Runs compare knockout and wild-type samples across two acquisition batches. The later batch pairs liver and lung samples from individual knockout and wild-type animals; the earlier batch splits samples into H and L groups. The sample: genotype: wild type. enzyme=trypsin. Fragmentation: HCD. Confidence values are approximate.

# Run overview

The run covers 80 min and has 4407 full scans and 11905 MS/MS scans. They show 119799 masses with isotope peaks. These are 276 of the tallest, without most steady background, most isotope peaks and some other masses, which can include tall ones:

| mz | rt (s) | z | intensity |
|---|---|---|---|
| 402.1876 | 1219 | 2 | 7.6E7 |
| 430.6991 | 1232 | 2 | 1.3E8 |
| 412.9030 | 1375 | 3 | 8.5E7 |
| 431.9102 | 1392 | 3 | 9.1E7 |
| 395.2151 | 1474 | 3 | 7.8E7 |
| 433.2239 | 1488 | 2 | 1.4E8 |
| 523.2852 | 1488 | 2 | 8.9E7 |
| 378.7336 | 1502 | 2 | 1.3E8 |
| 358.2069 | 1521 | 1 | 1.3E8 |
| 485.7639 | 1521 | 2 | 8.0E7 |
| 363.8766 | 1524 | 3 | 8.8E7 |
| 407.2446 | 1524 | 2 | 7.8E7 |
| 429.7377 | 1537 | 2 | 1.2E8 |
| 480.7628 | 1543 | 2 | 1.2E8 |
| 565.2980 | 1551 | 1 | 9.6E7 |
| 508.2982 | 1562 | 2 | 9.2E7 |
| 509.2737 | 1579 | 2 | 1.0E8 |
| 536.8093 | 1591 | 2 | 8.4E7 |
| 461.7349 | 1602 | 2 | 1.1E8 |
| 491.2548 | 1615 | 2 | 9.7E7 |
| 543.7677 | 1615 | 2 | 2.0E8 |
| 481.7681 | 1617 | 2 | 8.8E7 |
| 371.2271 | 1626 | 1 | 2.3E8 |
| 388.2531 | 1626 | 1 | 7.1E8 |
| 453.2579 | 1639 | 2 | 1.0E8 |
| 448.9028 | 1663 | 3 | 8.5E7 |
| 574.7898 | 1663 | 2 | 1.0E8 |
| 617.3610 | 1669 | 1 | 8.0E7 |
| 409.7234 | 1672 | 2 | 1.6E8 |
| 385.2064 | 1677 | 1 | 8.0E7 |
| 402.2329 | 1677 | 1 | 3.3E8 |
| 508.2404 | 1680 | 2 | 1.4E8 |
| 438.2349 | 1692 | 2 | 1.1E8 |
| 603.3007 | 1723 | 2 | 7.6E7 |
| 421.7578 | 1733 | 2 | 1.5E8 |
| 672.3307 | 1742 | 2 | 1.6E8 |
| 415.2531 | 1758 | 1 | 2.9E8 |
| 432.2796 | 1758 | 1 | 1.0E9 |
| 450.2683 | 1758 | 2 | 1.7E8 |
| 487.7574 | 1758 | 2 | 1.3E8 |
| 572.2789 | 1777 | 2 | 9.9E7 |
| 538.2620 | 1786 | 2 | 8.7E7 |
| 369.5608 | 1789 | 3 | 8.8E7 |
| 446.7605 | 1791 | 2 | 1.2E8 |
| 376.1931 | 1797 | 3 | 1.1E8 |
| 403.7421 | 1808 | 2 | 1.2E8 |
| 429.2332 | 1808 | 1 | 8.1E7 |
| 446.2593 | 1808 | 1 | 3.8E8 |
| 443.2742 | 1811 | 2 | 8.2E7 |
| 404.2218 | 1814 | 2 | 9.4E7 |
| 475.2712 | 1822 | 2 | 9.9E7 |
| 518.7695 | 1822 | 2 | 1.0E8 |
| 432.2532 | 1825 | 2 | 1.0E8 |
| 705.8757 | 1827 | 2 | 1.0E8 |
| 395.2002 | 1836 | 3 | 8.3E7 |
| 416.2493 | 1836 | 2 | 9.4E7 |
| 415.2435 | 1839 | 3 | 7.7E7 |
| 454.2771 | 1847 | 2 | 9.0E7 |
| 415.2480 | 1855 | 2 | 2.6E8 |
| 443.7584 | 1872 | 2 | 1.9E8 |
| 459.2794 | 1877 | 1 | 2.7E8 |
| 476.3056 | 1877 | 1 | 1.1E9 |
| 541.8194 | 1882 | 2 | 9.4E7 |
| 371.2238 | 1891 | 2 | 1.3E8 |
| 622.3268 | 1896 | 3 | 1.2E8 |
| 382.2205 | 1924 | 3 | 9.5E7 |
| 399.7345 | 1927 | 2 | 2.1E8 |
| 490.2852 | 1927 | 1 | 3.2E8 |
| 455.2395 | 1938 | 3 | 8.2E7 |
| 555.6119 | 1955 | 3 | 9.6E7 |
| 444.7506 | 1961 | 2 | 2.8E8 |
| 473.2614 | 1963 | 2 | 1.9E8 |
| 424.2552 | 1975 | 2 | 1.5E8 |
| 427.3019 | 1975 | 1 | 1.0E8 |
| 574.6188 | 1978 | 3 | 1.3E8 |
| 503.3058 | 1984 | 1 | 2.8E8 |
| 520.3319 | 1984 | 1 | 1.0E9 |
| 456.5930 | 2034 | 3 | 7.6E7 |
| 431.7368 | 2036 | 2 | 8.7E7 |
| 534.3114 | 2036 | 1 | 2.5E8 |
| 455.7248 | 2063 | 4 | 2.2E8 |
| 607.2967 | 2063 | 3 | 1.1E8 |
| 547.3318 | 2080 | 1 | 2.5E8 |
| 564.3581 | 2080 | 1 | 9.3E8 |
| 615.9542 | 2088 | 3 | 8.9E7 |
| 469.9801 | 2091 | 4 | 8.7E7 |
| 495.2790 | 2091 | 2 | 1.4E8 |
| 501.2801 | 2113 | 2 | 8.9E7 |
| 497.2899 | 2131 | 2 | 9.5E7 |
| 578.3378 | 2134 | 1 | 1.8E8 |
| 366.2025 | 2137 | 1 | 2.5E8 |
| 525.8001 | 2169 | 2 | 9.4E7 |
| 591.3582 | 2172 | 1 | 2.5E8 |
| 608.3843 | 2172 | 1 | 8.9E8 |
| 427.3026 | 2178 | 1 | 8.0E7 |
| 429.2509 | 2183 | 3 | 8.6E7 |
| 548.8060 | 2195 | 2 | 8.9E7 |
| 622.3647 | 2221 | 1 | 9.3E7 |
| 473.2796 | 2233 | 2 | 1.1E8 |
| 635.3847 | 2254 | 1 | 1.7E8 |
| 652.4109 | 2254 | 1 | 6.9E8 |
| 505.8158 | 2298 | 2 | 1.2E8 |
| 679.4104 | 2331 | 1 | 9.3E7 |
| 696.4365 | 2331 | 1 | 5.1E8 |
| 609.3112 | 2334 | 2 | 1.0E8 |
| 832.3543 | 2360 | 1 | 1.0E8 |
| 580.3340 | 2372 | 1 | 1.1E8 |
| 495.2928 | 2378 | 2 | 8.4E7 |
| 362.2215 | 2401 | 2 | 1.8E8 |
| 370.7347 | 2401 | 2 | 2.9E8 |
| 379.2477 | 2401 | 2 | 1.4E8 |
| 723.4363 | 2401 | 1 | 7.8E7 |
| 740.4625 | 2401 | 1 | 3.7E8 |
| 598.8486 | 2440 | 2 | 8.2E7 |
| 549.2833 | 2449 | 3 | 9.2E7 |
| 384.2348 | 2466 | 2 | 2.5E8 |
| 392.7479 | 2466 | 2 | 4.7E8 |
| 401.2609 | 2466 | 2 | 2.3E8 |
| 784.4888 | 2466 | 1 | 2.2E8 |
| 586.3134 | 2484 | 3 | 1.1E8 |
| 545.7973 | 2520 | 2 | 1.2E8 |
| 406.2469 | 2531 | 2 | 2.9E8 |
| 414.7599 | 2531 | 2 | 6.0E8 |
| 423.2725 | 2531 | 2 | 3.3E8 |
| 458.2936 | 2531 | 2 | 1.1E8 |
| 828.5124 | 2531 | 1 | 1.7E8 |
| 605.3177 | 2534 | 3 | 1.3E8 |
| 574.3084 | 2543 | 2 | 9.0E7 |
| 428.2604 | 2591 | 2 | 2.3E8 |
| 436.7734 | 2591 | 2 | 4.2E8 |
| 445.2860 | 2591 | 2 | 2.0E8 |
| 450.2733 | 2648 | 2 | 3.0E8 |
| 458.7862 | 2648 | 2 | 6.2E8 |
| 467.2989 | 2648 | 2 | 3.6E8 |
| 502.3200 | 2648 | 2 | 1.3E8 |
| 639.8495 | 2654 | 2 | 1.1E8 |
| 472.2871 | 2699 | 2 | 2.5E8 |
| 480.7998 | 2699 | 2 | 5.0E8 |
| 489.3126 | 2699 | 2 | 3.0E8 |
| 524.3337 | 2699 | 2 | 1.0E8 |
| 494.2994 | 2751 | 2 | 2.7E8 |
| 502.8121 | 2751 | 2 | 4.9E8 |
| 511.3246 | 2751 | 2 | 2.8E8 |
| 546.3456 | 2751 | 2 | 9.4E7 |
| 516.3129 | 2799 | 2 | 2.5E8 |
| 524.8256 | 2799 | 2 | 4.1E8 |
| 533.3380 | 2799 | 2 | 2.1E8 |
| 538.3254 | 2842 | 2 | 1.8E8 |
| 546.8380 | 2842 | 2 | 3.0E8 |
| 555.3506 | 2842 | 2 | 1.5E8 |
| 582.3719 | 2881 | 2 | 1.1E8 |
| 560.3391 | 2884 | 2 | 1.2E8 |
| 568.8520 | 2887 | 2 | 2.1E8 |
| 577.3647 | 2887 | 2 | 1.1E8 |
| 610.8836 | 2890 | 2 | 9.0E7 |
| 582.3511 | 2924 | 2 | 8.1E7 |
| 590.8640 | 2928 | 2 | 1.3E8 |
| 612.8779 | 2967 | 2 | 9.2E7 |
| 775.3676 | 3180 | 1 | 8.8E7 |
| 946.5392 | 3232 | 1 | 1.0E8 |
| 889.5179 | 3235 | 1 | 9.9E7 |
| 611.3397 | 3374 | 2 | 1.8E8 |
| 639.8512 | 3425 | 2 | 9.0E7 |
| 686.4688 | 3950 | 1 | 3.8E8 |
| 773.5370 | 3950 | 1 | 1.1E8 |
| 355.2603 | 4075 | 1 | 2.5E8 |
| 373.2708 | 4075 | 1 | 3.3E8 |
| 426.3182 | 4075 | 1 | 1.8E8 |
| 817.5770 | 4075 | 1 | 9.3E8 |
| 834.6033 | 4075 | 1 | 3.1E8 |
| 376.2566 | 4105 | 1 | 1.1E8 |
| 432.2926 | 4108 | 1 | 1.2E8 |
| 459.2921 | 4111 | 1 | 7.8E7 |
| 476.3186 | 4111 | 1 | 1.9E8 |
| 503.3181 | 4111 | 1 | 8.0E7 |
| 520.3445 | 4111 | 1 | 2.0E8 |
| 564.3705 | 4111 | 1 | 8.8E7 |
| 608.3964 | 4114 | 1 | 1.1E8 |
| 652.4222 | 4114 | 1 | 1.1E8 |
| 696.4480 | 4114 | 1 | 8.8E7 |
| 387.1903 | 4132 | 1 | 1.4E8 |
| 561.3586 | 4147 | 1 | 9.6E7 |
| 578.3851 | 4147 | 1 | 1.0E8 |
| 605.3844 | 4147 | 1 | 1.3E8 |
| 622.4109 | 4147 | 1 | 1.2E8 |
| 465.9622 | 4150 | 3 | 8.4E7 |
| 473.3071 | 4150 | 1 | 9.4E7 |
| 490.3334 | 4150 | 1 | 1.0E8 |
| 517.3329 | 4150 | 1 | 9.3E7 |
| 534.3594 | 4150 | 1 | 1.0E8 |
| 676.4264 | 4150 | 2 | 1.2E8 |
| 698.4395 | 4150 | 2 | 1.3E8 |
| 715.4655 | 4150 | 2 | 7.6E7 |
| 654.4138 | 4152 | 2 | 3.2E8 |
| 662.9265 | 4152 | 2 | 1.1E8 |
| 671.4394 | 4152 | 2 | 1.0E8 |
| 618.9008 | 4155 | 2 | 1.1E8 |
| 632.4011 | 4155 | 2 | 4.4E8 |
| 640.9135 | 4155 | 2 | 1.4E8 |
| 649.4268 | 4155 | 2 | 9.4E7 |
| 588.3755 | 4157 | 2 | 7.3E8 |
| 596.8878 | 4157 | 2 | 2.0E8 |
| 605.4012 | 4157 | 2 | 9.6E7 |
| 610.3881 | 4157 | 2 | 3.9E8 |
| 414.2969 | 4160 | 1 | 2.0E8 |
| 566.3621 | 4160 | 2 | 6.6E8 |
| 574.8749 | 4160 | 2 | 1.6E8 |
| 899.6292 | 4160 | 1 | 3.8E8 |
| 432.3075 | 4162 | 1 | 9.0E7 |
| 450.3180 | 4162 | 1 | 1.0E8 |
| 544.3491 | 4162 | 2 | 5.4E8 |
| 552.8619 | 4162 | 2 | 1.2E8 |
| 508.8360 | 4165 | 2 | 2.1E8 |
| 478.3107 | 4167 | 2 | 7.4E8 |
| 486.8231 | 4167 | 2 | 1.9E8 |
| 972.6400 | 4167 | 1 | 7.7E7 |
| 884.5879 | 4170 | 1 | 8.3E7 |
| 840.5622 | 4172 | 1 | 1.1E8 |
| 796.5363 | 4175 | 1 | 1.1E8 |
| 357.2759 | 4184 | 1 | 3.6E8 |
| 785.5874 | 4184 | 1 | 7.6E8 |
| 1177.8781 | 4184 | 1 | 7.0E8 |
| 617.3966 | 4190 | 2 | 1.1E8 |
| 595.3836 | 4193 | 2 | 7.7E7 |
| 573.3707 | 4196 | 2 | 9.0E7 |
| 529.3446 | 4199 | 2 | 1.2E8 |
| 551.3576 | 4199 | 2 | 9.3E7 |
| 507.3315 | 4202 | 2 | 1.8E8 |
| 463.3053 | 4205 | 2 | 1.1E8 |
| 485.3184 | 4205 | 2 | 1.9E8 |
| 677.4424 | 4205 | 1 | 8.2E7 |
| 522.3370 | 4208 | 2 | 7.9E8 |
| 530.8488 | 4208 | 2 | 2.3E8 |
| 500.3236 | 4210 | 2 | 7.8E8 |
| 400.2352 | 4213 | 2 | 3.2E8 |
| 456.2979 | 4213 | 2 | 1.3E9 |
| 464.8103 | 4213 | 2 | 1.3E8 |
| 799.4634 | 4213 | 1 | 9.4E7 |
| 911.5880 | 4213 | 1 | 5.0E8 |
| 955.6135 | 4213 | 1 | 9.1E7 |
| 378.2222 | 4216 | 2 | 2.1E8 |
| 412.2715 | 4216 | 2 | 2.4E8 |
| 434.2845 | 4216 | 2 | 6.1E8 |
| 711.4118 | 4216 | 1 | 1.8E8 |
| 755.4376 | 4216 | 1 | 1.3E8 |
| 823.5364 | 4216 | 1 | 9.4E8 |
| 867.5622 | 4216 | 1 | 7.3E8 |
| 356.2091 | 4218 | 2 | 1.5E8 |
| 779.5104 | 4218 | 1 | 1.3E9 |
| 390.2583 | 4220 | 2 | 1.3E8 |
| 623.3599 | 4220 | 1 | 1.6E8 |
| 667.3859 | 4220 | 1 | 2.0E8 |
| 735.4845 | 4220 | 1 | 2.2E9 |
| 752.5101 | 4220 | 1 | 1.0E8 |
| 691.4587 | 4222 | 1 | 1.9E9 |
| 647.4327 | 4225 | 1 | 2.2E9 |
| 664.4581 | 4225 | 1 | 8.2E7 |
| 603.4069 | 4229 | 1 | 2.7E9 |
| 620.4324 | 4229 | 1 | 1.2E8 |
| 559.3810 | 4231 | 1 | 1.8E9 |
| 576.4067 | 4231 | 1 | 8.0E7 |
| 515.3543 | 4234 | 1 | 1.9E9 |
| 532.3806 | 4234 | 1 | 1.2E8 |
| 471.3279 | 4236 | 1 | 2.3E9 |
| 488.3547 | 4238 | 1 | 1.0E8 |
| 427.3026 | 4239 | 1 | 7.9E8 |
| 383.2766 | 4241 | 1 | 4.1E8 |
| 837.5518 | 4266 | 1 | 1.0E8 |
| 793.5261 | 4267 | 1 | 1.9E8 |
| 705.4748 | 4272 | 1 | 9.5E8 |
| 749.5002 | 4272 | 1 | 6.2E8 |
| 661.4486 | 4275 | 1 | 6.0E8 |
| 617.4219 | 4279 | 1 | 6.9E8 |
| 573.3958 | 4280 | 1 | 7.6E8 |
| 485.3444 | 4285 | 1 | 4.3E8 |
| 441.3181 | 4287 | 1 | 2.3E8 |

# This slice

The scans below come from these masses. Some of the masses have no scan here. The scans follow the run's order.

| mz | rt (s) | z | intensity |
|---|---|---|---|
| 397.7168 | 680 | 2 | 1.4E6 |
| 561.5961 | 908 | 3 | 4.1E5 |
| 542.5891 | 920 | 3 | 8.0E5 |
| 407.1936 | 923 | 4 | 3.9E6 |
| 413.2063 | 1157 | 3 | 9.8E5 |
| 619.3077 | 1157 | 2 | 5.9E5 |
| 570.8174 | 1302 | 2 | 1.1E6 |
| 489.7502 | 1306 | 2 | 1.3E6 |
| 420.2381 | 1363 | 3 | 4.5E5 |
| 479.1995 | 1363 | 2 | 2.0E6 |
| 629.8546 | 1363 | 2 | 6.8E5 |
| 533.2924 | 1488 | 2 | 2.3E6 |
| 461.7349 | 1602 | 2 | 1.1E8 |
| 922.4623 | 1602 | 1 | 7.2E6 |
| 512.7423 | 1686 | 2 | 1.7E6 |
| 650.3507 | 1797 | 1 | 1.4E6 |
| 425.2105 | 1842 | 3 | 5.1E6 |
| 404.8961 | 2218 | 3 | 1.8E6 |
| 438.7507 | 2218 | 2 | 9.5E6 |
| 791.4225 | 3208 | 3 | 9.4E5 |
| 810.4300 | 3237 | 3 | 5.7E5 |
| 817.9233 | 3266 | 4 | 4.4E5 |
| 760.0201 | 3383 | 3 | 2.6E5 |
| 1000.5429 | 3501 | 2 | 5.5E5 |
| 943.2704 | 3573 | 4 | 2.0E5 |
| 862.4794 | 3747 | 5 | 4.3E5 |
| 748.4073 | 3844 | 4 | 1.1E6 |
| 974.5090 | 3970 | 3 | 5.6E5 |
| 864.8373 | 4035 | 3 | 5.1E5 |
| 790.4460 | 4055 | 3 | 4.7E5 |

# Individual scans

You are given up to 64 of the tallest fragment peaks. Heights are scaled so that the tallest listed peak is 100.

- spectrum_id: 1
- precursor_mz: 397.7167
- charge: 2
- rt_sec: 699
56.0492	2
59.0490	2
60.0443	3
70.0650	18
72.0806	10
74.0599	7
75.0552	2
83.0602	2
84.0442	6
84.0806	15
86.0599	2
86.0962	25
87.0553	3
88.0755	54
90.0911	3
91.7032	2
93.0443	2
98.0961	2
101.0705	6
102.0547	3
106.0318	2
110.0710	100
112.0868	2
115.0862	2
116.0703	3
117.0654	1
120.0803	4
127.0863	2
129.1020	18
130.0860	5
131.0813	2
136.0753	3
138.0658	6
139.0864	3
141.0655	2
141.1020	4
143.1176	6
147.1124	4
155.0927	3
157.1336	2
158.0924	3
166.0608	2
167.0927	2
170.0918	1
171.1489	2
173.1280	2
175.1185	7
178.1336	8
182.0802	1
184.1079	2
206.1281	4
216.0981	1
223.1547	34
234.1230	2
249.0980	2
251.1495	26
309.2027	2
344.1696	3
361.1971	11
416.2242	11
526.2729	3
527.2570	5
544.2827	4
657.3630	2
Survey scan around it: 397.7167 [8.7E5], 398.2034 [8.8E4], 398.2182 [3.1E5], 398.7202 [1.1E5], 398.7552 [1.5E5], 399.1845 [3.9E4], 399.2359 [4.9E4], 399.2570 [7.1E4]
Best candidate: HLQPSGR - 0.95
Marked peaks: {"imm. S": 60.04, "imm. P": 70.07, "imm. Q-NH3": 84.04, "imm. L/I": 86.10, "imm. Q": 101.07, "imm. H": 110.07, "imm. R-NH3": 112.09, "y1-NH3": 158.09, "y1": 175.12, "a2": 223.15, "b2": 251.15, "b3-H2O": 361.20, "y4": 416.22, "y5-H2O": 526.27, "y5-NH3": 527.26, "y5": 544.28, "y6": 657.36}

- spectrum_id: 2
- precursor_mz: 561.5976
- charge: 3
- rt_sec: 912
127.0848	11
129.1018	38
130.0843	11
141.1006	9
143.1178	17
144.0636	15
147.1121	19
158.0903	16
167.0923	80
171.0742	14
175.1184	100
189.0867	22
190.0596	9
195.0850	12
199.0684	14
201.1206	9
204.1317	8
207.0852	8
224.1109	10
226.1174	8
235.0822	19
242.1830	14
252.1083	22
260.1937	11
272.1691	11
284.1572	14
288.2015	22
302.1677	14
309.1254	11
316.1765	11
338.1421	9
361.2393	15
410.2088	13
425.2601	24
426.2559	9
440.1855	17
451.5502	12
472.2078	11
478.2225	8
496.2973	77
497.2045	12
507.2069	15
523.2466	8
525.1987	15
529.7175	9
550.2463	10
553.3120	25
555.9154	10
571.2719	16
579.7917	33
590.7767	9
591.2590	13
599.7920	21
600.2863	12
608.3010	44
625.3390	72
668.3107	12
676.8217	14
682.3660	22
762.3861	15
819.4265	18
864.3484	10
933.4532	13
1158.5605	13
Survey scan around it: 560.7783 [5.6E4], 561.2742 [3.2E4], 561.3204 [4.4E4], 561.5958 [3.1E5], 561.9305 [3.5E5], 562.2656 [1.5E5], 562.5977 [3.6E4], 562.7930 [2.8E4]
Best candidate: DTNHGPQNH[Carbamidomethyl]EAHLR - 0.75; anything else - 0.25
Marked peaks: {"y1-NH3": 158.09, "internal HG-CO": 167.09, "y1": 175.12, "a2": 189.09, "internal HG": 195.09, "b2-H2O": 199.07, "internal NH-CO": 224.11, "internal PQ": 226.12, "internal NH": 252.11, "y2": 288.20, "internal EAH": 338.14, "y6++": 410.21, "y3": 425.26, "y4": 496.30, "a5": 497.20, "b5": 525.20, "b9++": 529.72, "precursor-NH3+++": 555.92, "y9-NH3++": 571.27, "y9++": 579.79, "y10-NH3++": 599.79, "y10++": 608.30, "y5": 625.34, "y11-NH3++": 668.31, "y11++": 676.82, "y6": 819.43, "b8": 864.35, "y7": 933.45, "y9": 1158.56}

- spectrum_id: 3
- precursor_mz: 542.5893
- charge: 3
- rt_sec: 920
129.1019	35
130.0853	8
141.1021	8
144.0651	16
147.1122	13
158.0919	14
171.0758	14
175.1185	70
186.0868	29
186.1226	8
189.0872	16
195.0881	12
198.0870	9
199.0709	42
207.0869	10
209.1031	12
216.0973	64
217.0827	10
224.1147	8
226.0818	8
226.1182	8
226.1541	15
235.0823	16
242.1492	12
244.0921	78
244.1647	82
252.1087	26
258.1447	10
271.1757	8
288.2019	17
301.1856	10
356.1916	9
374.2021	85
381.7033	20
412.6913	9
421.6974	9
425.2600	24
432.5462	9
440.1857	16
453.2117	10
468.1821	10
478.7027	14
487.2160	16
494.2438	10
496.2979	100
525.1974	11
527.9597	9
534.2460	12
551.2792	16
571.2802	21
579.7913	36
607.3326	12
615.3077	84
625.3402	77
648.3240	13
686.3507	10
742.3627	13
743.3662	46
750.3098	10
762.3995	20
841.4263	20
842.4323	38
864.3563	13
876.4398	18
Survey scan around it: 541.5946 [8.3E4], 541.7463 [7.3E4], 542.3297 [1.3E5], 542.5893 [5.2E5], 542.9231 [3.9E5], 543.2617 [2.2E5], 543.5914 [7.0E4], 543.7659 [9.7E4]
Best candidate: DTNHGPQNHEAHLR - 0.99
Marked peaks: {"y1-NH3": 158.09, "y1": 175.12, "a2": 189.09, "b2-H2O": 199.07, "b2": 217.08, "b4-NH3++": 226.08, "y2-NH3": 271.18, "y2": 288.20, "y6++": 381.70, "y3": 425.26, "y11+++": 432.55, "a4": 440.19, "b4": 468.18, "y8-NH3++": 494.24, "y4": 496.30, "y9++": 551.28, "y10-NH3++": 571.28, "y10++": 579.79, "y5-H2O": 607.33, "y5": 625.34, "y11++": 648.32, "b7": 750.31, "y6": 762.40, "b8": 864.36, "y7": 876.44}

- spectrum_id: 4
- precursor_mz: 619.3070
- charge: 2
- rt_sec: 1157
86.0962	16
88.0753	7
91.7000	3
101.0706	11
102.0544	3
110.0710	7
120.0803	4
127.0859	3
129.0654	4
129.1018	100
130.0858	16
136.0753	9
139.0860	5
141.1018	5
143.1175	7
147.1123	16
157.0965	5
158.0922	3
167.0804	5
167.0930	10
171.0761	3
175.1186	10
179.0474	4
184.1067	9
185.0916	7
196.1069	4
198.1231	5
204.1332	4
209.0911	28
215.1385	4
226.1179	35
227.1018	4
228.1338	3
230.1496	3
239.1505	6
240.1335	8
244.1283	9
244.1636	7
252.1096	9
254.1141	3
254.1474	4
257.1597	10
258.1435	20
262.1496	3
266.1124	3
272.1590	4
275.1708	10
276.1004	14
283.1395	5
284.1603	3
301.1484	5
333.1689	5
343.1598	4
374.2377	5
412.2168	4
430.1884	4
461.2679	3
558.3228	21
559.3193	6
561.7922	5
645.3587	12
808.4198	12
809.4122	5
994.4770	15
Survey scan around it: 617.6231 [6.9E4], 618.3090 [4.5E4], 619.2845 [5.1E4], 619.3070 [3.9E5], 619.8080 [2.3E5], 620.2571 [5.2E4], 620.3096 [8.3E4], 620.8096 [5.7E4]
Best candidate: DKGEYSPSVQK - 0.99
Marked peaks: {"imm. Q": 101.07, "imm. E": 102.05, "y1-H2O": 129.10, "y1-NH3": 130.09, "imm. Y": 136.08, "y1": 147.11, "b2-H2O": 226.12, "b2-NH3": 227.10, "b2": 244.13, "y2-H2O": 257.16, "y2-NH3": 258.14, "y2": 275.17, "b3-H2O": 283.14, "internal PSV": 284.16, "b3": 301.15, "y3": 374.24, "internal PSVQ": 412.22, "b4": 430.19, "y4": 461.27, "y5": 558.32, "y10++": 561.79, "y6": 645.36, "y7": 808.42, "y9": 994.48}

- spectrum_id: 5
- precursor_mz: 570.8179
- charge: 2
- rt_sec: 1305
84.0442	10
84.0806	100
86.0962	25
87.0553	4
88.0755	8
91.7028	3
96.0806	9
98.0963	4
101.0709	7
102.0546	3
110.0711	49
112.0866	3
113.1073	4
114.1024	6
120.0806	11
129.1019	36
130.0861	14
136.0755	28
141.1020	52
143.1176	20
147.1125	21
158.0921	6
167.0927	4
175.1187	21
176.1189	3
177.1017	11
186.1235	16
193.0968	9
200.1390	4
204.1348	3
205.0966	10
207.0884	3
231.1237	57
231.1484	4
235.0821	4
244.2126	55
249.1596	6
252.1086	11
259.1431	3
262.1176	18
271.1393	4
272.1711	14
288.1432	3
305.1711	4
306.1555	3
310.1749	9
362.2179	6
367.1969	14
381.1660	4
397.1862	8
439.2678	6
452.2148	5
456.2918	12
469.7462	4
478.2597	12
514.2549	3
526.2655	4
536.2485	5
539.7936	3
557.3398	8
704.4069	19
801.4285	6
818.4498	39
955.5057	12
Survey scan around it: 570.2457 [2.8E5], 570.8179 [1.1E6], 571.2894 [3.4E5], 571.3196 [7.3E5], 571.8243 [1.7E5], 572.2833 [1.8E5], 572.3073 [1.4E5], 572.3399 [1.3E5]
Best candidate: [Carbamidomethyl]-KHNFTPLAR - 0.75; K[Carbamidomethyl]HNFTPLAR - 0.15
Marked peaks, assuming the first: {"imm. K-NH3": 84.08, "imm. L/I": 86.10, "imm. N": 87.06, "imm. H": 110.07, "imm. R-NH3": 112.09, "imm. F": 120.08, "y1-NH3": 158.09, "y1": 175.12, "b1": 186.12, "b2-H2O": 305.17, "b2-NH3": 306.16, "y4-NH3": 439.27, "y4": 456.29, "y8-NH3++": 469.75, "y8++": 478.26, "y5": 557.34, "y6": 704.41, "y7-NH3": 801.43, "y7": 818.45, "y8": 955.51}

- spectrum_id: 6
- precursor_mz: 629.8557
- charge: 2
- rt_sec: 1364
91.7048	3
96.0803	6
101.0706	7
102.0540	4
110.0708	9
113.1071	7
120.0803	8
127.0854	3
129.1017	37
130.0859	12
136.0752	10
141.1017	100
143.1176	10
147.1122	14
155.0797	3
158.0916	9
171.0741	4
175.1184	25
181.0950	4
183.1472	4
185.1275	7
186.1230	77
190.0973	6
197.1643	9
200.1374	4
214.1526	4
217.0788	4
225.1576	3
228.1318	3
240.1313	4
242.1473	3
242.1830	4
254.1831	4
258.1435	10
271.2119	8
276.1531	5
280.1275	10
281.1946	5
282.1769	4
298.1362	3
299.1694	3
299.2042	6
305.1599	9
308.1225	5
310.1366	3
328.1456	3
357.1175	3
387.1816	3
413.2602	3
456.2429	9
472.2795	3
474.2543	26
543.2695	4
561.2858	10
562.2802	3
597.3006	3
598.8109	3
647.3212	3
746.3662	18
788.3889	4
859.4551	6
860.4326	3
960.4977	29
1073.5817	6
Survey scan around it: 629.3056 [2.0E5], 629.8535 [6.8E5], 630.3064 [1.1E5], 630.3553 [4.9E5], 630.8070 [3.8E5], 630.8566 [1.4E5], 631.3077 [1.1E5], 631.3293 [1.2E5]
Best candidate: [Carbamidomethyl]-KITIGQSPTEK - 0.85; anything else - 0.15
Marked peaks: {"imm. Q": 101.07, "imm. E": 102.05, "y1-H2O": 129.10, "y1-NH3": 130.09, "y1": 147.11, "b1": 186.12, "y2-H2O": 258.14, "a2": 271.21, "y2": 276.15, "b2-H2O": 281.19, "b2-NH3": 282.18, "internal IGQ": 299.17, "b2": 299.20, "y4-H2O": 456.24, "y4": 474.25, "y5": 561.29, "y7": 746.37, "y8": 859.46, "y9": 960.50, "y10": 1073.58}

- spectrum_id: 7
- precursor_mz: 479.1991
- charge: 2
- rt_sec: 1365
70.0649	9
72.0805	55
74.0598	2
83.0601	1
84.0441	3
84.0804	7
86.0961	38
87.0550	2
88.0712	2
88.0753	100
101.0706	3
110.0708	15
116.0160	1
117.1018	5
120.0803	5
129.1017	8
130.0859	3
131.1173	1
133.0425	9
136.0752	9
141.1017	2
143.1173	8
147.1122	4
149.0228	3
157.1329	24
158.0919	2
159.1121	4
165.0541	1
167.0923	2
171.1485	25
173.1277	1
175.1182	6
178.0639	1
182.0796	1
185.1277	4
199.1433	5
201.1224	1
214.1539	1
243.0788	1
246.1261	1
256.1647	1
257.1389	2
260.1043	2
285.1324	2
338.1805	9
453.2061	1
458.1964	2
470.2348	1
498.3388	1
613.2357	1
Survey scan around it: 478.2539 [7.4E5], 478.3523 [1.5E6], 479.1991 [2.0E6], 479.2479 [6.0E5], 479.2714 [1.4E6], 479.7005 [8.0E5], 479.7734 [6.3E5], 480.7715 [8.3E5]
Best candidate: ALC[Carbamidomethyl]C[Carbamidomethyl]DYR - 0.70; anything else - 0.30
Marked peaks: {"imm. L/I": 86.10, "imm. C(cam)": 133.04, "imm. Y": 136.08, "a2": 157.13, "y1-NH3": 158.09, "y1": 175.12, "b2": 185.13, "y2": 338.18, "y3": 453.21, "y4": 613.24}

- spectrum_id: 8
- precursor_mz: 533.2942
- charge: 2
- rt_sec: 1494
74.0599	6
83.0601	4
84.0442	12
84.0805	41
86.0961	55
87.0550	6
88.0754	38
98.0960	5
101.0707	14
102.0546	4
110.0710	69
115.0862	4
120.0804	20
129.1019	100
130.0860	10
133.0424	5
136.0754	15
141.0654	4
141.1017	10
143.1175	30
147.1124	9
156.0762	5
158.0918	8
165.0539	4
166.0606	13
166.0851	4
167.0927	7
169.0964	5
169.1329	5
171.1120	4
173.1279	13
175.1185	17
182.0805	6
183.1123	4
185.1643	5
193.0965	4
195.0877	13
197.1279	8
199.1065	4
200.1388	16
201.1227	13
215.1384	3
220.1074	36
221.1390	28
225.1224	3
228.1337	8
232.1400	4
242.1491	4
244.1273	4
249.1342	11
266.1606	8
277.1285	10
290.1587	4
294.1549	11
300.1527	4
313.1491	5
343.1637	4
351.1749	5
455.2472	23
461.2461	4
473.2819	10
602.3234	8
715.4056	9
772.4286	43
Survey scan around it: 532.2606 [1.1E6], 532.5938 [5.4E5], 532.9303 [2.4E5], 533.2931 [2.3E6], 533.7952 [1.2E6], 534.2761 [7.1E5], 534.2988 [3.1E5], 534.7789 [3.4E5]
Best candidate: [Carbamidomethyl]-VHGLEIQGR - 0.80; anything else - 0.20
Marked peaks: {"imm. E-H2O": 84.04, "imm. L/I": 86.10, "imm. Q": 101.07, "imm. E": 102.05, "imm. H": 110.07, "a1": 129.10, "internal GL-CO": 143.12, "y1-NH3": 158.09, "internal HG-CO": 167.09, "internal GL": 171.11, "y1": 175.12, "internal HG": 195.09, "y2": 232.14, "internal IQ": 242.15, "a2": 266.16, "b2": 294.15, "internal GLE": 300.15, "b3": 351.17, "y8++": 455.25, "y4": 473.28, "y5": 602.32, "y6": 715.41, "y7": 772.43}

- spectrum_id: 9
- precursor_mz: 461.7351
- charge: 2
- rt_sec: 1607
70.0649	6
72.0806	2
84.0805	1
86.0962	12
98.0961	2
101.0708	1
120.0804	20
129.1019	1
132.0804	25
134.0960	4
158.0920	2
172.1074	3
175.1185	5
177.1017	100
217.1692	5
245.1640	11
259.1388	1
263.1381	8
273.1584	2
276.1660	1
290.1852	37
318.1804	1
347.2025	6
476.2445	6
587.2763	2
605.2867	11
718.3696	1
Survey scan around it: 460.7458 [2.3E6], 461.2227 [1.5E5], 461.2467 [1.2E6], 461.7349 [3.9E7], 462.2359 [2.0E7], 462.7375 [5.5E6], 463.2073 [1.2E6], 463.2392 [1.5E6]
Best candidate: [Carbamidomethyl]-FLEEATR - 0.90
Marked peaks: {"imm. L/I": 86.10, "imm. F": 120.08, "y1-NH3": 158.09, "y1": 175.12, "a1": 177.10, "y2-NH3": 259.14, "y2": 276.17, "a2": 290.19, "b2": 318.18, "y3": 347.20, "y4": 476.24, "y5-H2O": 587.28, "y5": 605.29, "y6": 718.37}

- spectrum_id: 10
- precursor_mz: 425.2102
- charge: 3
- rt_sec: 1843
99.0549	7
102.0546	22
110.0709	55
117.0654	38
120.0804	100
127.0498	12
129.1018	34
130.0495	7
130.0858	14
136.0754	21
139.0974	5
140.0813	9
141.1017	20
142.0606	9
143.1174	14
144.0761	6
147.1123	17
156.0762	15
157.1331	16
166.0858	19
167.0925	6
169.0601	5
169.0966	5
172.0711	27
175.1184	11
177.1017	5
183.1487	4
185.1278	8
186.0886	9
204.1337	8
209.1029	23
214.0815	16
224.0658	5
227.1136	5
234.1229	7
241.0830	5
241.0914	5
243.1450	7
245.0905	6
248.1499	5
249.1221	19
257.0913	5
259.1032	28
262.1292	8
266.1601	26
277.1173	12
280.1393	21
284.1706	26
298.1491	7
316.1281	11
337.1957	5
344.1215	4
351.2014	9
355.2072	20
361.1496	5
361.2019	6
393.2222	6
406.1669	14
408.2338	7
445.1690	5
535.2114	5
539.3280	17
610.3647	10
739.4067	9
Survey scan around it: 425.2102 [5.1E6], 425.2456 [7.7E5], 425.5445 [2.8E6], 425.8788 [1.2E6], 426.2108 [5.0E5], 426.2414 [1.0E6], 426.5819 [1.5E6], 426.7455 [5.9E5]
Best candidate: [Carbamidomethyl]-SNFEEALAAHK - 0.75; anything else - 0.25
Marked peaks: {"imm. E": 102.05, "imm. H": 110.07, "a1": 117.07, "imm. F": 120.08, "y1-H2O": 129.10, "y1-NH3": 130.09, "y1": 147.11, "internal AL-CO": 157.13, "internal AL": 185.13, "internal AH": 209.10, "b2-H2O": 241.09, "internal FE-CO": 249.12, "b2": 259.10, "y2-H2O": 266.16, "internal FE": 277.12, "internal AAH": 280.14, "y2": 284.17, "y3-H2O": 337.20, "y3": 355.21, "y7-H2O++": 361.20, "internal LAAH": 393.22, "b3": 406.17, "y4-H2O": 408.23, "b4": 535.21, "y5": 539.33, "y6": 610.36, "y7": 739.41}

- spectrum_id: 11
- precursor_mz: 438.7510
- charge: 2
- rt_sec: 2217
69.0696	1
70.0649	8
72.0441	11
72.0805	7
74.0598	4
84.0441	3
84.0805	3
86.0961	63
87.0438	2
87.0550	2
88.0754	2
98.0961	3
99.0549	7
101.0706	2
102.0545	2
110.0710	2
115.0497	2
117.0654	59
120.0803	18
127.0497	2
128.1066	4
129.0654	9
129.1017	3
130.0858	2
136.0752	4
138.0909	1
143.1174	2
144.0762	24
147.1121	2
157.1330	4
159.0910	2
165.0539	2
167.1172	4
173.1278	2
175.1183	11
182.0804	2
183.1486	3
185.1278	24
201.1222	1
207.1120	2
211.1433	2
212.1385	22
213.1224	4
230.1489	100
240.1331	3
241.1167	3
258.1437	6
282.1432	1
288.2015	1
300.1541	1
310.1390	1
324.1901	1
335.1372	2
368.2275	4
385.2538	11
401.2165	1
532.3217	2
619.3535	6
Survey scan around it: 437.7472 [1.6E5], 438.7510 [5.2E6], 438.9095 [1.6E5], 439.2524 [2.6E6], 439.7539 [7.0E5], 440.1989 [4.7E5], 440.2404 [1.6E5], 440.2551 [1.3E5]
Best candidate: SVASFLPR - 0.20; [Carbamidomethyl]-SISFLPR - 0.15; anything else - 0.65
Marked peaks, assuming the first: {"imm. P": 70.06, "imm. V": 72.08, "imm. L/I": 86.10, "imm. F": 120.08, "y1": 175.12, "internal LP-CO": 183.15, "internal LP": 211.14, "a3": 230.15, "b3-H2O": 240.13, "b3": 258.14, "y3-NH3": 368.23, "y3": 385.25, "y4": 532.32, "y5": 619.35}

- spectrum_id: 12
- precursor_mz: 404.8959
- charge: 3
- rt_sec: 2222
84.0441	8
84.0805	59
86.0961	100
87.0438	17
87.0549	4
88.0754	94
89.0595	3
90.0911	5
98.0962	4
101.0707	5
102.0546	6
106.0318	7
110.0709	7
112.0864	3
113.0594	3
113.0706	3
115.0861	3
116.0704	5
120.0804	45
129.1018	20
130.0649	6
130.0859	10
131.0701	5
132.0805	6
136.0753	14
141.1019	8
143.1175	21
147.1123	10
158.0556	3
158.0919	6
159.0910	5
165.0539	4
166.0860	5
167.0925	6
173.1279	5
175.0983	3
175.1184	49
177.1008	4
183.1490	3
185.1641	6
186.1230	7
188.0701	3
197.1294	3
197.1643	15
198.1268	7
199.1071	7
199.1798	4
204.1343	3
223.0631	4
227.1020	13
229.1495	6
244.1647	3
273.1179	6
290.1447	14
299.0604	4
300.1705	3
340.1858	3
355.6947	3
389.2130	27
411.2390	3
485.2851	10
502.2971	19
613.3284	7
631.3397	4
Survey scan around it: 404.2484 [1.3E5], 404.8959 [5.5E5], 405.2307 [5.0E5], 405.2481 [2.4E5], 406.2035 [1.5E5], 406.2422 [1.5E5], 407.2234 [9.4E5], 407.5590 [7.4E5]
Best candidate: [Carbamidomethyl]-KWLPELVDR - 0.70; anything else - 0.30
Marked peaks: {"imm. E-H2O": 84.04, "imm. K-NH3": 84.08, "imm. L/I": 86.10, "imm. E": 102.05, "imm. R-NH3": 112.09, "y1-NH3": 158.09, "imm. W": 159.09, "y1": 175.12, "b1": 186.12, "y2-NH3": 273.12, "y2": 290.14, "internal LPE": 340.19, "y6-H2O++": 355.69, "y3": 389.21, "b3": 485.29, "y4": 502.30, "y5-H2O": 613.33, "y5": 631.34}

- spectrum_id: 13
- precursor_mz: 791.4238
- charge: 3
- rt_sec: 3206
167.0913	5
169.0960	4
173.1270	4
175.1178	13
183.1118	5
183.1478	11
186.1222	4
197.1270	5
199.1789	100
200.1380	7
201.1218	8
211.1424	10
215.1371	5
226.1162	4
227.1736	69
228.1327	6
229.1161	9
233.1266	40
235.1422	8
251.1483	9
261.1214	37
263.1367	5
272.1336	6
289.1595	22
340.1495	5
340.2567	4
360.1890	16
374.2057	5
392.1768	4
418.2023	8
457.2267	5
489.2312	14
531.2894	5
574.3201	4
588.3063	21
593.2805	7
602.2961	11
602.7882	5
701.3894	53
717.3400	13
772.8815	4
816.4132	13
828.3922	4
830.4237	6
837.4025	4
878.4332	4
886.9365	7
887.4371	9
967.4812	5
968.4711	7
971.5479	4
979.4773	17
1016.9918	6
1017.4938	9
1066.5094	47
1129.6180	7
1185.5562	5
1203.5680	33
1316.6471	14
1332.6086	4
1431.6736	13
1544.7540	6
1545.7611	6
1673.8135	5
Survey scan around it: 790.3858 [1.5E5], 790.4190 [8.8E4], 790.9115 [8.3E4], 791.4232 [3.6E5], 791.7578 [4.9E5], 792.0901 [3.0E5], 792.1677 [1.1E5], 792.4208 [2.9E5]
Best candidate: LILPYVELDLHSYDLGIENR - 0.99
Marked peaks: {"y1": 175.12, "internal LP-CO": 183.15, "a2": 199.18, "internal VE-CO": 201.12, "internal LP": 211.14, "b2": 227.17, "internal VE": 229.12, "internal PY-CO": 233.13, "internal YV-CO": 235.14, "internal LH": 251.15, "internal PY": 261.12, "internal YV": 263.14, "y2-NH3": 272.13, "y2": 289.16, "b3": 340.26, "internal PYV": 360.19, "internal LPY": 374.21, "internal YVE": 392.18, "y3": 418.20, "internal VELD": 457.23, "internal PYVE": 489.23, "y4": 531.29, "y5": 588.31, "y10-H2O++": 593.28, "y6": 701.39, "internal PYVELD": 717.34, "y13++": 772.88, "y7": 816.41, "y14-H2O++": 828.39, "y14++": 837.40, "y15-NH3++": 878.43, "y15++": 886.94, "y15++ isotope": 887.44, "y16++": 968.47, "y8": 979.48, "y17++": 1016.99, "y17++ isotope": 1017.49, "y9": 1066.51, "y10-H2O": 1185.56, "y10": 1203.57, "y11": 1316.65, "y12": 1431.67, "y13": 1544.75, "y13 isotope": 1545.76, "y14": 1673.81}

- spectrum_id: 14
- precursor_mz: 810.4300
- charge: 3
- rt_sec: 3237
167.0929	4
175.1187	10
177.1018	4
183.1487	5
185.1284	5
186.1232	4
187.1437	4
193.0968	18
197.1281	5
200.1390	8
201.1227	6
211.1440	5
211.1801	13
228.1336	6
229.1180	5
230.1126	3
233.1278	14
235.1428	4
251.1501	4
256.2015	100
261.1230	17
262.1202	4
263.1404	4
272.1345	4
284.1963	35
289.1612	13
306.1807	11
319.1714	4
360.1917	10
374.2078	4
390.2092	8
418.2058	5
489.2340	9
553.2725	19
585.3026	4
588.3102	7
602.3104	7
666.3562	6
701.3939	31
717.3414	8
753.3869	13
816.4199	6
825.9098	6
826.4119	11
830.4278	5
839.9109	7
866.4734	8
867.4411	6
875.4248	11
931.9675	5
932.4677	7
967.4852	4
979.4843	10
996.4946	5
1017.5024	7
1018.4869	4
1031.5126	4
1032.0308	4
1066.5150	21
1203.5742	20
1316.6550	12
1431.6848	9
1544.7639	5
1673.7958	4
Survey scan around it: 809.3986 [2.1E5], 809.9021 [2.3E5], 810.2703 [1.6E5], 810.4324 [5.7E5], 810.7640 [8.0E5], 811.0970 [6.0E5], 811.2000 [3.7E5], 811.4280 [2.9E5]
Compared with scan 13, the neutral mass is about 57.02 Da heavier. Recurring here: scan 13's y6, y7, y8, y9, y10, y11, y12 and y13. Moved by the same mass: scan 13's b2 to 284.20.
Best candidate: [Carbamidomethyl]-LILPYVELDLHSYDLGIENR - 0.70; anything else - 0.30
Marked peaks: {"y1": 175.12, "internal LP-CO": 183.15, "internal VE-CO": 201.12, "internal LP": 211.14, "internal VE": 229.12, "internal PY-CO": 233.13, "internal YV-CO": 235.14, "internal LH": 251.15, "a2": 256.20, "internal PY": 261.12, "internal YV": 263.14, "y2-NH3": 272.13, "b2": 284.20, "y2": 289.16, "internal PYV": 360.19, "internal LPY": 374.21, "y3": 418.21, "internal PYVE": 489.23, "y5": 588.31, "y6": 701.39, "internal PYVELD": 717.34, "y7": 816.42, "y8": 979.48, "y9": 1066.52, "y10": 1203.57, "y11": 1316.66, "y12": 1431.68, "y13": 1544.76}

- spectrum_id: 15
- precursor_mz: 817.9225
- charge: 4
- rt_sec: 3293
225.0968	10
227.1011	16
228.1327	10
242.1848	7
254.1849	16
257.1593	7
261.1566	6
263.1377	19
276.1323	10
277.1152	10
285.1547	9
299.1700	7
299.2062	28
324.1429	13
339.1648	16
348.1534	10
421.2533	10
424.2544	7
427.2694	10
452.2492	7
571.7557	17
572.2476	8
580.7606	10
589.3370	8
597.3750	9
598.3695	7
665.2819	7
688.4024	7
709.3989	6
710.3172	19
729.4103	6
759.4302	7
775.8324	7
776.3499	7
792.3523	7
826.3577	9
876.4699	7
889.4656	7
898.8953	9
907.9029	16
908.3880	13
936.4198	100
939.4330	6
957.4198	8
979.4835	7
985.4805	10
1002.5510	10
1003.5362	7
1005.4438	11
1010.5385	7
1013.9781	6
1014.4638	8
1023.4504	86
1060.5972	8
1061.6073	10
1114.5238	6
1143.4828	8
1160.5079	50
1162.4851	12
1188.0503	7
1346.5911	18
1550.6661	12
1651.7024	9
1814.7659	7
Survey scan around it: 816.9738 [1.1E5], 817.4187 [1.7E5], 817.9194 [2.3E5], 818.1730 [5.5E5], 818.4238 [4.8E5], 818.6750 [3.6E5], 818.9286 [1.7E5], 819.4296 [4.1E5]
Best candidate: [Carbamidomethyl]-IKQGLGLKFAELVYTGFWHSPEC[Carbamidomethyl]EFVR - 0.65; anything else - 0.35
Marked peaks: {"internal HS": 225.10, "internal PE": 227.10, "internal GLG": 228.13, "internal LK": 242.18, "y2-NH3": 257.16, "internal VY": 263.14, "internal EF": 277.12, "internal QGL": 299.17, "b2": 299.21, "internal WH": 324.14, "internal FAE": 348.15, "y3": 421.25, "b3": 427.27, "y9-H2O++": 571.76, "y9-NH3++": 572.25, "y9++": 580.76, "b5": 597.38, "y10-NH3++": 665.28, "y5": 710.32, "y12++": 775.83, "y13++": 826.36, "y14-H2O++": 898.90, "y14++": 907.90, "y7": 936.42, "y15++": 957.42, "y8-H2O": 1005.44, "y16++": 1013.98, "y8": 1023.45, "y9-NH3": 1143.48, "y9": 1160.51, "y10": 1346.59, "y12": 1550.67, "y13": 1651.70, "y14": 1814.77}

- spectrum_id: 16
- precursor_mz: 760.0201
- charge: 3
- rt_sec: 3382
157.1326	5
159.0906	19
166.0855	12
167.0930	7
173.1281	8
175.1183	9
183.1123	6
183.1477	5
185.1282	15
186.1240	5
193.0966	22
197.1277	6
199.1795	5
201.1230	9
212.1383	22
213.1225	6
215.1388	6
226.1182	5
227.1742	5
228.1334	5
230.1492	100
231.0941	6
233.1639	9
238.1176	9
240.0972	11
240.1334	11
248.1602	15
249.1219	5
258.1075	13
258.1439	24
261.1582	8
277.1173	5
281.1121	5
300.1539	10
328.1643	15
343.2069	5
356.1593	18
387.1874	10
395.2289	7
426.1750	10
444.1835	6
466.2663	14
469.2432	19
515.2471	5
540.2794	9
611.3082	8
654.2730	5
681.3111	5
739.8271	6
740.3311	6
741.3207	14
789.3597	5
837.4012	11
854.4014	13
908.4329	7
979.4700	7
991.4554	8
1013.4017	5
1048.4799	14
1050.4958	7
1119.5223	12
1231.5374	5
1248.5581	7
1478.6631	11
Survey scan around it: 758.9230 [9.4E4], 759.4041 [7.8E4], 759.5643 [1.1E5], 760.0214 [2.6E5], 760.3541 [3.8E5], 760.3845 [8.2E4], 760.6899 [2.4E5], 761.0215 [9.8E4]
Best candidate: [Carbamidomethyl]-SLEQWVTEEAGHLC[Carbamidomethyl]DAFTK - 0.70; anything else - 0.30
Marked peaks: {"imm. W": 159.09, "internal VT-CO": 173.13, "internal VT-H2O": 183.11, "internal VT": 201.12, "a2": 230.15, "internal EQ-H2O": 240.10, "b2-H2O": 240.13, "y2": 248.16, "internal FT": 249.12, "internal EQ": 258.11, "b2": 258.14, "b3": 387.19, "y3": 395.23, "internal EQW-H2O": 426.18, "internal EQW": 444.18, "y4": 466.27, "b4": 515.25, "y13++": 739.83, "y13++ isotope": 740.33, "y6": 741.32, "y14++": 789.36, "y7": 854.40, "y8": 991.46, "y9": 1048.48, "y10": 1119.52, "y11-NH3": 1231.54, "y11": 1248.56, "y13": 1478.66}

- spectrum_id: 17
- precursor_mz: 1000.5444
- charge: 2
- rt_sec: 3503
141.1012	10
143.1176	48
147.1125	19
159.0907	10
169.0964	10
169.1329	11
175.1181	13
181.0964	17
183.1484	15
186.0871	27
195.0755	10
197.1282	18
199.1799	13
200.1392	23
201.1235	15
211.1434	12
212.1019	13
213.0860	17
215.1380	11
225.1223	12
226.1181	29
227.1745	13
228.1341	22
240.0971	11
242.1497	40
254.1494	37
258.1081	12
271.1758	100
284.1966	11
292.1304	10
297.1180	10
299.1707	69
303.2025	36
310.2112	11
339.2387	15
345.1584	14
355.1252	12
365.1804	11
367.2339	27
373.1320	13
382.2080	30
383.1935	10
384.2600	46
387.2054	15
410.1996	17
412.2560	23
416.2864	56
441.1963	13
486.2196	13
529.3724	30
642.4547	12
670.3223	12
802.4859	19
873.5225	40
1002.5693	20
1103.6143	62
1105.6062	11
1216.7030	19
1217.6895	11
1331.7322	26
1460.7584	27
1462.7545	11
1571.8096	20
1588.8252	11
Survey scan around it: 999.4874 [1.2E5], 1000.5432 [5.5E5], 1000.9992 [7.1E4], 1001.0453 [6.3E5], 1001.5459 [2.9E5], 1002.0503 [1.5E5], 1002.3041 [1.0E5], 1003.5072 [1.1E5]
Best candidate: AGGILQEDITEAC[Carbamidomethyl]LILGVK - 0.99
Marked peaks: {"y1": 147.11, "b3": 186.09, "internal GGI": 228.13, "a4": 271.18, "internal GIL": 284.20, "b4": 299.17, "y3": 303.20, "internal AC[Carbamidomethyl]L": 345.16, "a5": 384.26, "internal C[Carbamidomethyl]LI": 387.21, "b5": 412.26, "y4": 416.29, "internal LQED": 486.22, "y5": 529.37, "y6": 642.45, "y7": 802.49, "y8": 873.52, "y9": 1002.57, "y10": 1103.61, "y11": 1216.70, "y12": 1331.73, "y13": 1460.76, "y14-NH3": 1571.81, "y14": 1588.83}

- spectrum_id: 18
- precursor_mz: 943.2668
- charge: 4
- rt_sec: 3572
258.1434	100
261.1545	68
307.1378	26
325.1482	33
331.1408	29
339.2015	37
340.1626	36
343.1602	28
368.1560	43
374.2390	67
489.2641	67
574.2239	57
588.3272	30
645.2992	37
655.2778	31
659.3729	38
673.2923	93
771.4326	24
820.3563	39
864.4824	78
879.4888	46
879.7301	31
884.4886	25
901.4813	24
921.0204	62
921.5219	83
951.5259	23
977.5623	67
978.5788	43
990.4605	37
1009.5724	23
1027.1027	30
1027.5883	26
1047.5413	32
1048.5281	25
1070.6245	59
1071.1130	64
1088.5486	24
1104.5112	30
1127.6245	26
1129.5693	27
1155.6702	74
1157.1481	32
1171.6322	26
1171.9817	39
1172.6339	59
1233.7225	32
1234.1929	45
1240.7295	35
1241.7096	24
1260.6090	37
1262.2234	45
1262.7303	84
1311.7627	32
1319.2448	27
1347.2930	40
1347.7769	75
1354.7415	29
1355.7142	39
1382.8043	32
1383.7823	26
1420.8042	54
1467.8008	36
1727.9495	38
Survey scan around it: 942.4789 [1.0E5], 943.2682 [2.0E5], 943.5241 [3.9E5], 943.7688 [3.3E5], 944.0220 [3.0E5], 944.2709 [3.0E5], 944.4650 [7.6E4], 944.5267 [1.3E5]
Best candidate: not identified

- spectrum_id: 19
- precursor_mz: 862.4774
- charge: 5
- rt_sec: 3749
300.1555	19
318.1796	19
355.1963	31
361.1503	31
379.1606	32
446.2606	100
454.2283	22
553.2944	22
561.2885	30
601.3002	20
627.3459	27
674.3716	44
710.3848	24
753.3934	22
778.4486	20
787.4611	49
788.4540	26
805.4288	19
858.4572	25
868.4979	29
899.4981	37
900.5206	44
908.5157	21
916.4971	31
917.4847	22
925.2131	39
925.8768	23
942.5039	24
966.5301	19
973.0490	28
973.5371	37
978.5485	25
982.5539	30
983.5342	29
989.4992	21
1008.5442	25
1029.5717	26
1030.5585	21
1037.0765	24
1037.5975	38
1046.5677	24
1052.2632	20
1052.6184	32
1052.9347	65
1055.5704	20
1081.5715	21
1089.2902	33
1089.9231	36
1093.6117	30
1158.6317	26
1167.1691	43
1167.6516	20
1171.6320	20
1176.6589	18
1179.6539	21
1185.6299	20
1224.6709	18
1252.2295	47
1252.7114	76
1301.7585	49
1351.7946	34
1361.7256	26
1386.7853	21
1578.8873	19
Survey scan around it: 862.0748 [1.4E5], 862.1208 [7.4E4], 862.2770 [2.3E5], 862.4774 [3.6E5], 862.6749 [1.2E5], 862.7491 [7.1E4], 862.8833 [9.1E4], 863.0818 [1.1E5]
Best candidate: VINQILTEMDGMSTKKNVFIIGATNRPDIIDPAILRPGR as its M+1 isotope - 0.55; anything else - 0.45
Marked peaks: {"y18++": 966.53, "b21-H2O++": 1179.65}

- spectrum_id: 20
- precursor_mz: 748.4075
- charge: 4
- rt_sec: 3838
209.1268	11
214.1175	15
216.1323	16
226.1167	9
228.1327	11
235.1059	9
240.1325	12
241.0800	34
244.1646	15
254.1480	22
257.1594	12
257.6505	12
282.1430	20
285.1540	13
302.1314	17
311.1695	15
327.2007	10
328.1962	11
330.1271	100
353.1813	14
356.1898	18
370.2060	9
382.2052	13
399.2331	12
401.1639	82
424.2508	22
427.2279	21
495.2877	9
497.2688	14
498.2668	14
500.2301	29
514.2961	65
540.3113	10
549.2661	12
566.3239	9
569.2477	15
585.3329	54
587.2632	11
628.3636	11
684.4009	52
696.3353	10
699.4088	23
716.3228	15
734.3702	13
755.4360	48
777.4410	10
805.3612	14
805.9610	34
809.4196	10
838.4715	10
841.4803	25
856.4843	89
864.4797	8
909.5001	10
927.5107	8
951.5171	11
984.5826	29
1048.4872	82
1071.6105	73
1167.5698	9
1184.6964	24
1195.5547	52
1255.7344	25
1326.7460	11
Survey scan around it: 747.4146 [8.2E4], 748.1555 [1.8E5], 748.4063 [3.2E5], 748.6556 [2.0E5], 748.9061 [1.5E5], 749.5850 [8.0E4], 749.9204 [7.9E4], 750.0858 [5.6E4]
Best candidate: SQQVEHVLMEGAKAAGAVLSAVVDSIRPK - 0.30; anything else - 0.70
Marked peaks: {"y2": 244.16, "y9": 984.58, "y10": 1071.61, "y11": 1184.70}

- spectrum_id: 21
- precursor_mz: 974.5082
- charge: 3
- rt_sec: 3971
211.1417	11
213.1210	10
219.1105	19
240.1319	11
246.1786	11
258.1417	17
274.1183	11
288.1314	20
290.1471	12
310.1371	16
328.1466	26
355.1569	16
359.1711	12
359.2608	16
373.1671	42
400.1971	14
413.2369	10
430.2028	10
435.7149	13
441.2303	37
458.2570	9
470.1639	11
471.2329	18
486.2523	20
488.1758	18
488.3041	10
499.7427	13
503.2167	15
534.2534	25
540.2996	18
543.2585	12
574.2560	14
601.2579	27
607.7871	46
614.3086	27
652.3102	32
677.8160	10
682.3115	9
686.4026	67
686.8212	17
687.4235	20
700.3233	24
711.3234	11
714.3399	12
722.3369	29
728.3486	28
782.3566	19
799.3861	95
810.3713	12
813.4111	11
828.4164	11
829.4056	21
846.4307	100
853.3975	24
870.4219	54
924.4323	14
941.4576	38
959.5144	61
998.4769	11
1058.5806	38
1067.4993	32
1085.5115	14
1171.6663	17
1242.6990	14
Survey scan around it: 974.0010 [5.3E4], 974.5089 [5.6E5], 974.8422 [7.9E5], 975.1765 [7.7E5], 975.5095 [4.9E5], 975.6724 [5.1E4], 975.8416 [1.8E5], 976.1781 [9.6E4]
Best candidate: [Carbamidomethyl]-LSDLQNAAAGSFASAFAALVLC[Carbamidomethyl]PTELVK - 0.70; anything else - 0.30
Marked peaks: {"internal FA": 219.11, "b2-H2O": 240.13, "y2": 246.18, "b2": 258.14, "internal LC[Carbamidomethyl]": 274.12, "internal AFA": 290.15, "internal PTE-H2O": 310.14, "internal PTE": 328.15, "b3-H2O": 355.16, "y3": 359.26, "b3": 373.17, "internal PTEL": 441.23, "a4": 458.26, "b4": 486.25, "internal C[Carbamidomethyl]PTE": 488.18, "y4": 488.30, "internal PTELV": 540.30, "b5": 614.31, "y6": 686.40, "b6-NH3": 711.32, "b6": 728.35, "b7-NH3": 782.36, "b7": 799.39, "y7-H2O": 828.42, "y7-NH3": 829.41, "y7": 846.43, "b8-NH3": 853.40, "b8": 870.42, "b9-NH3": 924.43, "b9": 941.46, "y8": 959.51, "b10": 998.48, "y9": 1058.58, "b11-H2O": 1067.50, "b11": 1085.51, "y10": 1171.67, "y11": 1242.70}

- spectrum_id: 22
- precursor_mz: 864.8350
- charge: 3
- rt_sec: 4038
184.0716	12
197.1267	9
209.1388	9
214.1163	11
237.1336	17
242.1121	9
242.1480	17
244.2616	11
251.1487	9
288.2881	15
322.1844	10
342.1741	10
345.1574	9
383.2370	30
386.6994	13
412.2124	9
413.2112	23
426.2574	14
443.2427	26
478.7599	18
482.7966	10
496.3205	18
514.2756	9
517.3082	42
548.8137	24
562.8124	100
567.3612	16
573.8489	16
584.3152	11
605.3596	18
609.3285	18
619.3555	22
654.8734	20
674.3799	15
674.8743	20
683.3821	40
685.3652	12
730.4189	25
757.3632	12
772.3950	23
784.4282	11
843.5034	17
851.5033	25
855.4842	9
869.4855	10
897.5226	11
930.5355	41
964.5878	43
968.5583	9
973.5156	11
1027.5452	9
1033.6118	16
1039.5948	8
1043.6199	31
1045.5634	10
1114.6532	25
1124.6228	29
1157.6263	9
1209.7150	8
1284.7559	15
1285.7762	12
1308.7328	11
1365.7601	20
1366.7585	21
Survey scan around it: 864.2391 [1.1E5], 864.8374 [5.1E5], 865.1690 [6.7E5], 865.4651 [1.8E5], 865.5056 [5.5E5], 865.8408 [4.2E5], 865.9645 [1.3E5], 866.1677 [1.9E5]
Best candidate: [Carbamidomethyl]-SPGLVRLALC[Carbamidomethyl]LAGLALSLYALHVK - 0.35; anything else - 0.65
Marked peaks: {"internal HV-CO": 209.14, "a2": 214.12, "internal HV": 237.13, "b2": 242.11, "internal LAG": 242.15, "internal LH": 251.15, "internal ALH": 322.18, "internal ALC[Carbamidomethyl]": 345.16, "y3": 383.24, "b4": 412.21, "b8++": 426.26, "b9++": 482.80, "y4": 496.32, "b10++": 562.81, "y5": 567.36, "b11++": 619.36, "b12++": 654.87, "b13-H2O++": 674.38, "b13-NH3++": 674.87, "b13++": 683.38, "y6": 730.42, "y7": 843.50, "b8": 851.50, "y8": 930.54, "b9": 964.59, "y9": 1043.62, "y10": 1114.65, "b10": 1124.62, "y12": 1284.76, "b12": 1308.73, "b13": 1365.76, "b13 isotope": 1366.76}

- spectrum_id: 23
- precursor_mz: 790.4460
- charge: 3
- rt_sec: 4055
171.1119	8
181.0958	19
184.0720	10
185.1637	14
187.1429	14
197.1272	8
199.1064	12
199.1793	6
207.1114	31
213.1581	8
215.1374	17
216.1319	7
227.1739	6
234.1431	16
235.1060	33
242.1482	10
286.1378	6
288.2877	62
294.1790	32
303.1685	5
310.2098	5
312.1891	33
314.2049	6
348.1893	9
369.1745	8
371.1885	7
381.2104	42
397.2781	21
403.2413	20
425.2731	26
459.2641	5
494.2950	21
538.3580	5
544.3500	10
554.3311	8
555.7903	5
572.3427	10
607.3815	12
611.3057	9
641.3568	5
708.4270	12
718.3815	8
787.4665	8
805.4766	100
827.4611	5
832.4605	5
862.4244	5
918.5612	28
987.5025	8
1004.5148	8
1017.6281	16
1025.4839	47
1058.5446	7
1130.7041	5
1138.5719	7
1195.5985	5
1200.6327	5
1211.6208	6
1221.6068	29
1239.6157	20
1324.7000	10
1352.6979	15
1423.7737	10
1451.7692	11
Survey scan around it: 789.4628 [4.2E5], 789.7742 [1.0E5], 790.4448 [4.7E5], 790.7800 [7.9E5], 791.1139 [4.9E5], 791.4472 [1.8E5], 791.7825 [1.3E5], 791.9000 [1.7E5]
Best candidate: YALQELLGDITLVIPTLIFSK and a sodium ion in place of a proton (+21.982 Da), position not fixed by the fragments - 0.90
Marked peaks: {"internal LG": 171.11, "internal PT-H2O": 181.10, "internal LV-CO": 185.16, "internal IT-CO": 187.14, "internal IT-H2O": 197.13, "internal PT": 199.11, "internal LL-CO": 199.18, "a2": 207.11, "internal LV": 213.16, "internal IT": 215.14, "y2-H2O": 216.13, "internal LL": 227.17, "y2": 234.14, "b2": 235.11, "internal LQ": 242.15, "internal IPT-H2O": 294.18, "internal VIP": 310.21, "internal IPT": 312.19, "internal TLV": 314.20, "b3": 348.19, "internal LQE": 371.19, "y3": 381.21, "y7++": 403.24, "internal IPTL": 425.27, "y4": 494.30, "internal PTLIF": 572.34, "y5": 607.38, "y6": 708.43, "y7-H2O": 787.47, "y7": 805.48, "y8": 918.56, "y9": 1017.63, "b9": 1025.48, "y10": 1130.70, "b10": 1138.57, "a11": 1211.62, "b11-H2O": 1221.61, "b11": 1239.62, "a12": 1324.70, "b12": 1352.70, "a13": 1423.77, "b13": 1451.77}

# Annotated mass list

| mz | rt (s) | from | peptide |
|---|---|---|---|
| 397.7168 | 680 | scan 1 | HLQPSGR |
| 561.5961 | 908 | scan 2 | DTNHGPQNH[Carbamidomethyl]EAHLR (uncertain) |
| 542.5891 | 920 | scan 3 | DTNHGPQNHEAHLR |
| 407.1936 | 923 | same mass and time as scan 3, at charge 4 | DTNHGPQNHEAHLR |
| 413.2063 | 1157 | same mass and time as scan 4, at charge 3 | DKGEYSPSVQK |
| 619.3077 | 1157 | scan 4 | DKGEYSPSVQK |
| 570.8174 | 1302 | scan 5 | [Carbamidomethyl]-KHNFTPLAR (site uncertain) |
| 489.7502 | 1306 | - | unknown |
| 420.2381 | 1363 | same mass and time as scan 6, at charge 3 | [Carbamidomethyl]-KITIGQSPTEK |
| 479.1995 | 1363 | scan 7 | ALC[Carbamidomethyl]C[Carbamidomethyl]DYR (uncertain) |
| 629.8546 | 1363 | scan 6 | [Carbamidomethyl]-KITIGQSPTEK |
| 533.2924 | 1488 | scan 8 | [Carbamidomethyl]-VHGLEIQGR (uncertain) |
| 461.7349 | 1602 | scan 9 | [Carbamidomethyl]-FLEEATR |
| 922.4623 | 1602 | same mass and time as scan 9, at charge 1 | [Carbamidomethyl]-FLEEATR |
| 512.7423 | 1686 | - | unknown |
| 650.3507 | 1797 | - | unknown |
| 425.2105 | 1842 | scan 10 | [Carbamidomethyl]-SNFEEALAAHK (uncertain) |
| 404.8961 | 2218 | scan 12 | [Carbamidomethyl]-KWLPELVDR (uncertain) |
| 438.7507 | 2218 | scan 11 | SVASFLPR (only a guess) |
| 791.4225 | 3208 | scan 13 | LILPYVELDLHSYDLGIENR |
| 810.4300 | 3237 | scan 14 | [Carbamidomethyl]-LILPYVELDLHSYDLGIENR (uncertain) |
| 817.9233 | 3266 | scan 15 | [Carbamidomethyl]-IKQGLGLKFAELVYTGFWHSPEC[Carbamidomethyl]EFVR (uncertain) |
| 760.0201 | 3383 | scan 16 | [Carbamidomethyl]-SLEQWVTEEAGHLC[Carbamidomethyl]DAFTK (uncertain) |
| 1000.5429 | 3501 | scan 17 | AGGILQEDITEAC[Carbamidomethyl]LILGVK |
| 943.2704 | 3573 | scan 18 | unknown |
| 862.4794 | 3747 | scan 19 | VINQILTEMDGMSTKKNVFIIGATNRPDIIDPAILRPGR as its M+1 isotope (uncertain) |
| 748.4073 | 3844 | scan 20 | SQQVEHVLMEGAKAAGAVLSAVVDSIRPK (only a guess) |
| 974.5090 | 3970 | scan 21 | [Carbamidomethyl]-LSDLQNAAAGSFASAFAALVLC[Carbamidomethyl]PTELVK (uncertain) |
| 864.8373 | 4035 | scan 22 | [Carbamidomethyl]-SPGLVRLALC[Carbamidomethyl]LAGLALSLYALHVK (only a guess) |
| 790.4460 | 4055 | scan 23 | YALQELLGDITLVIPTLIFSK and a sodium ion in place of a proton (+21.982 Da), position not fixed by the fragments |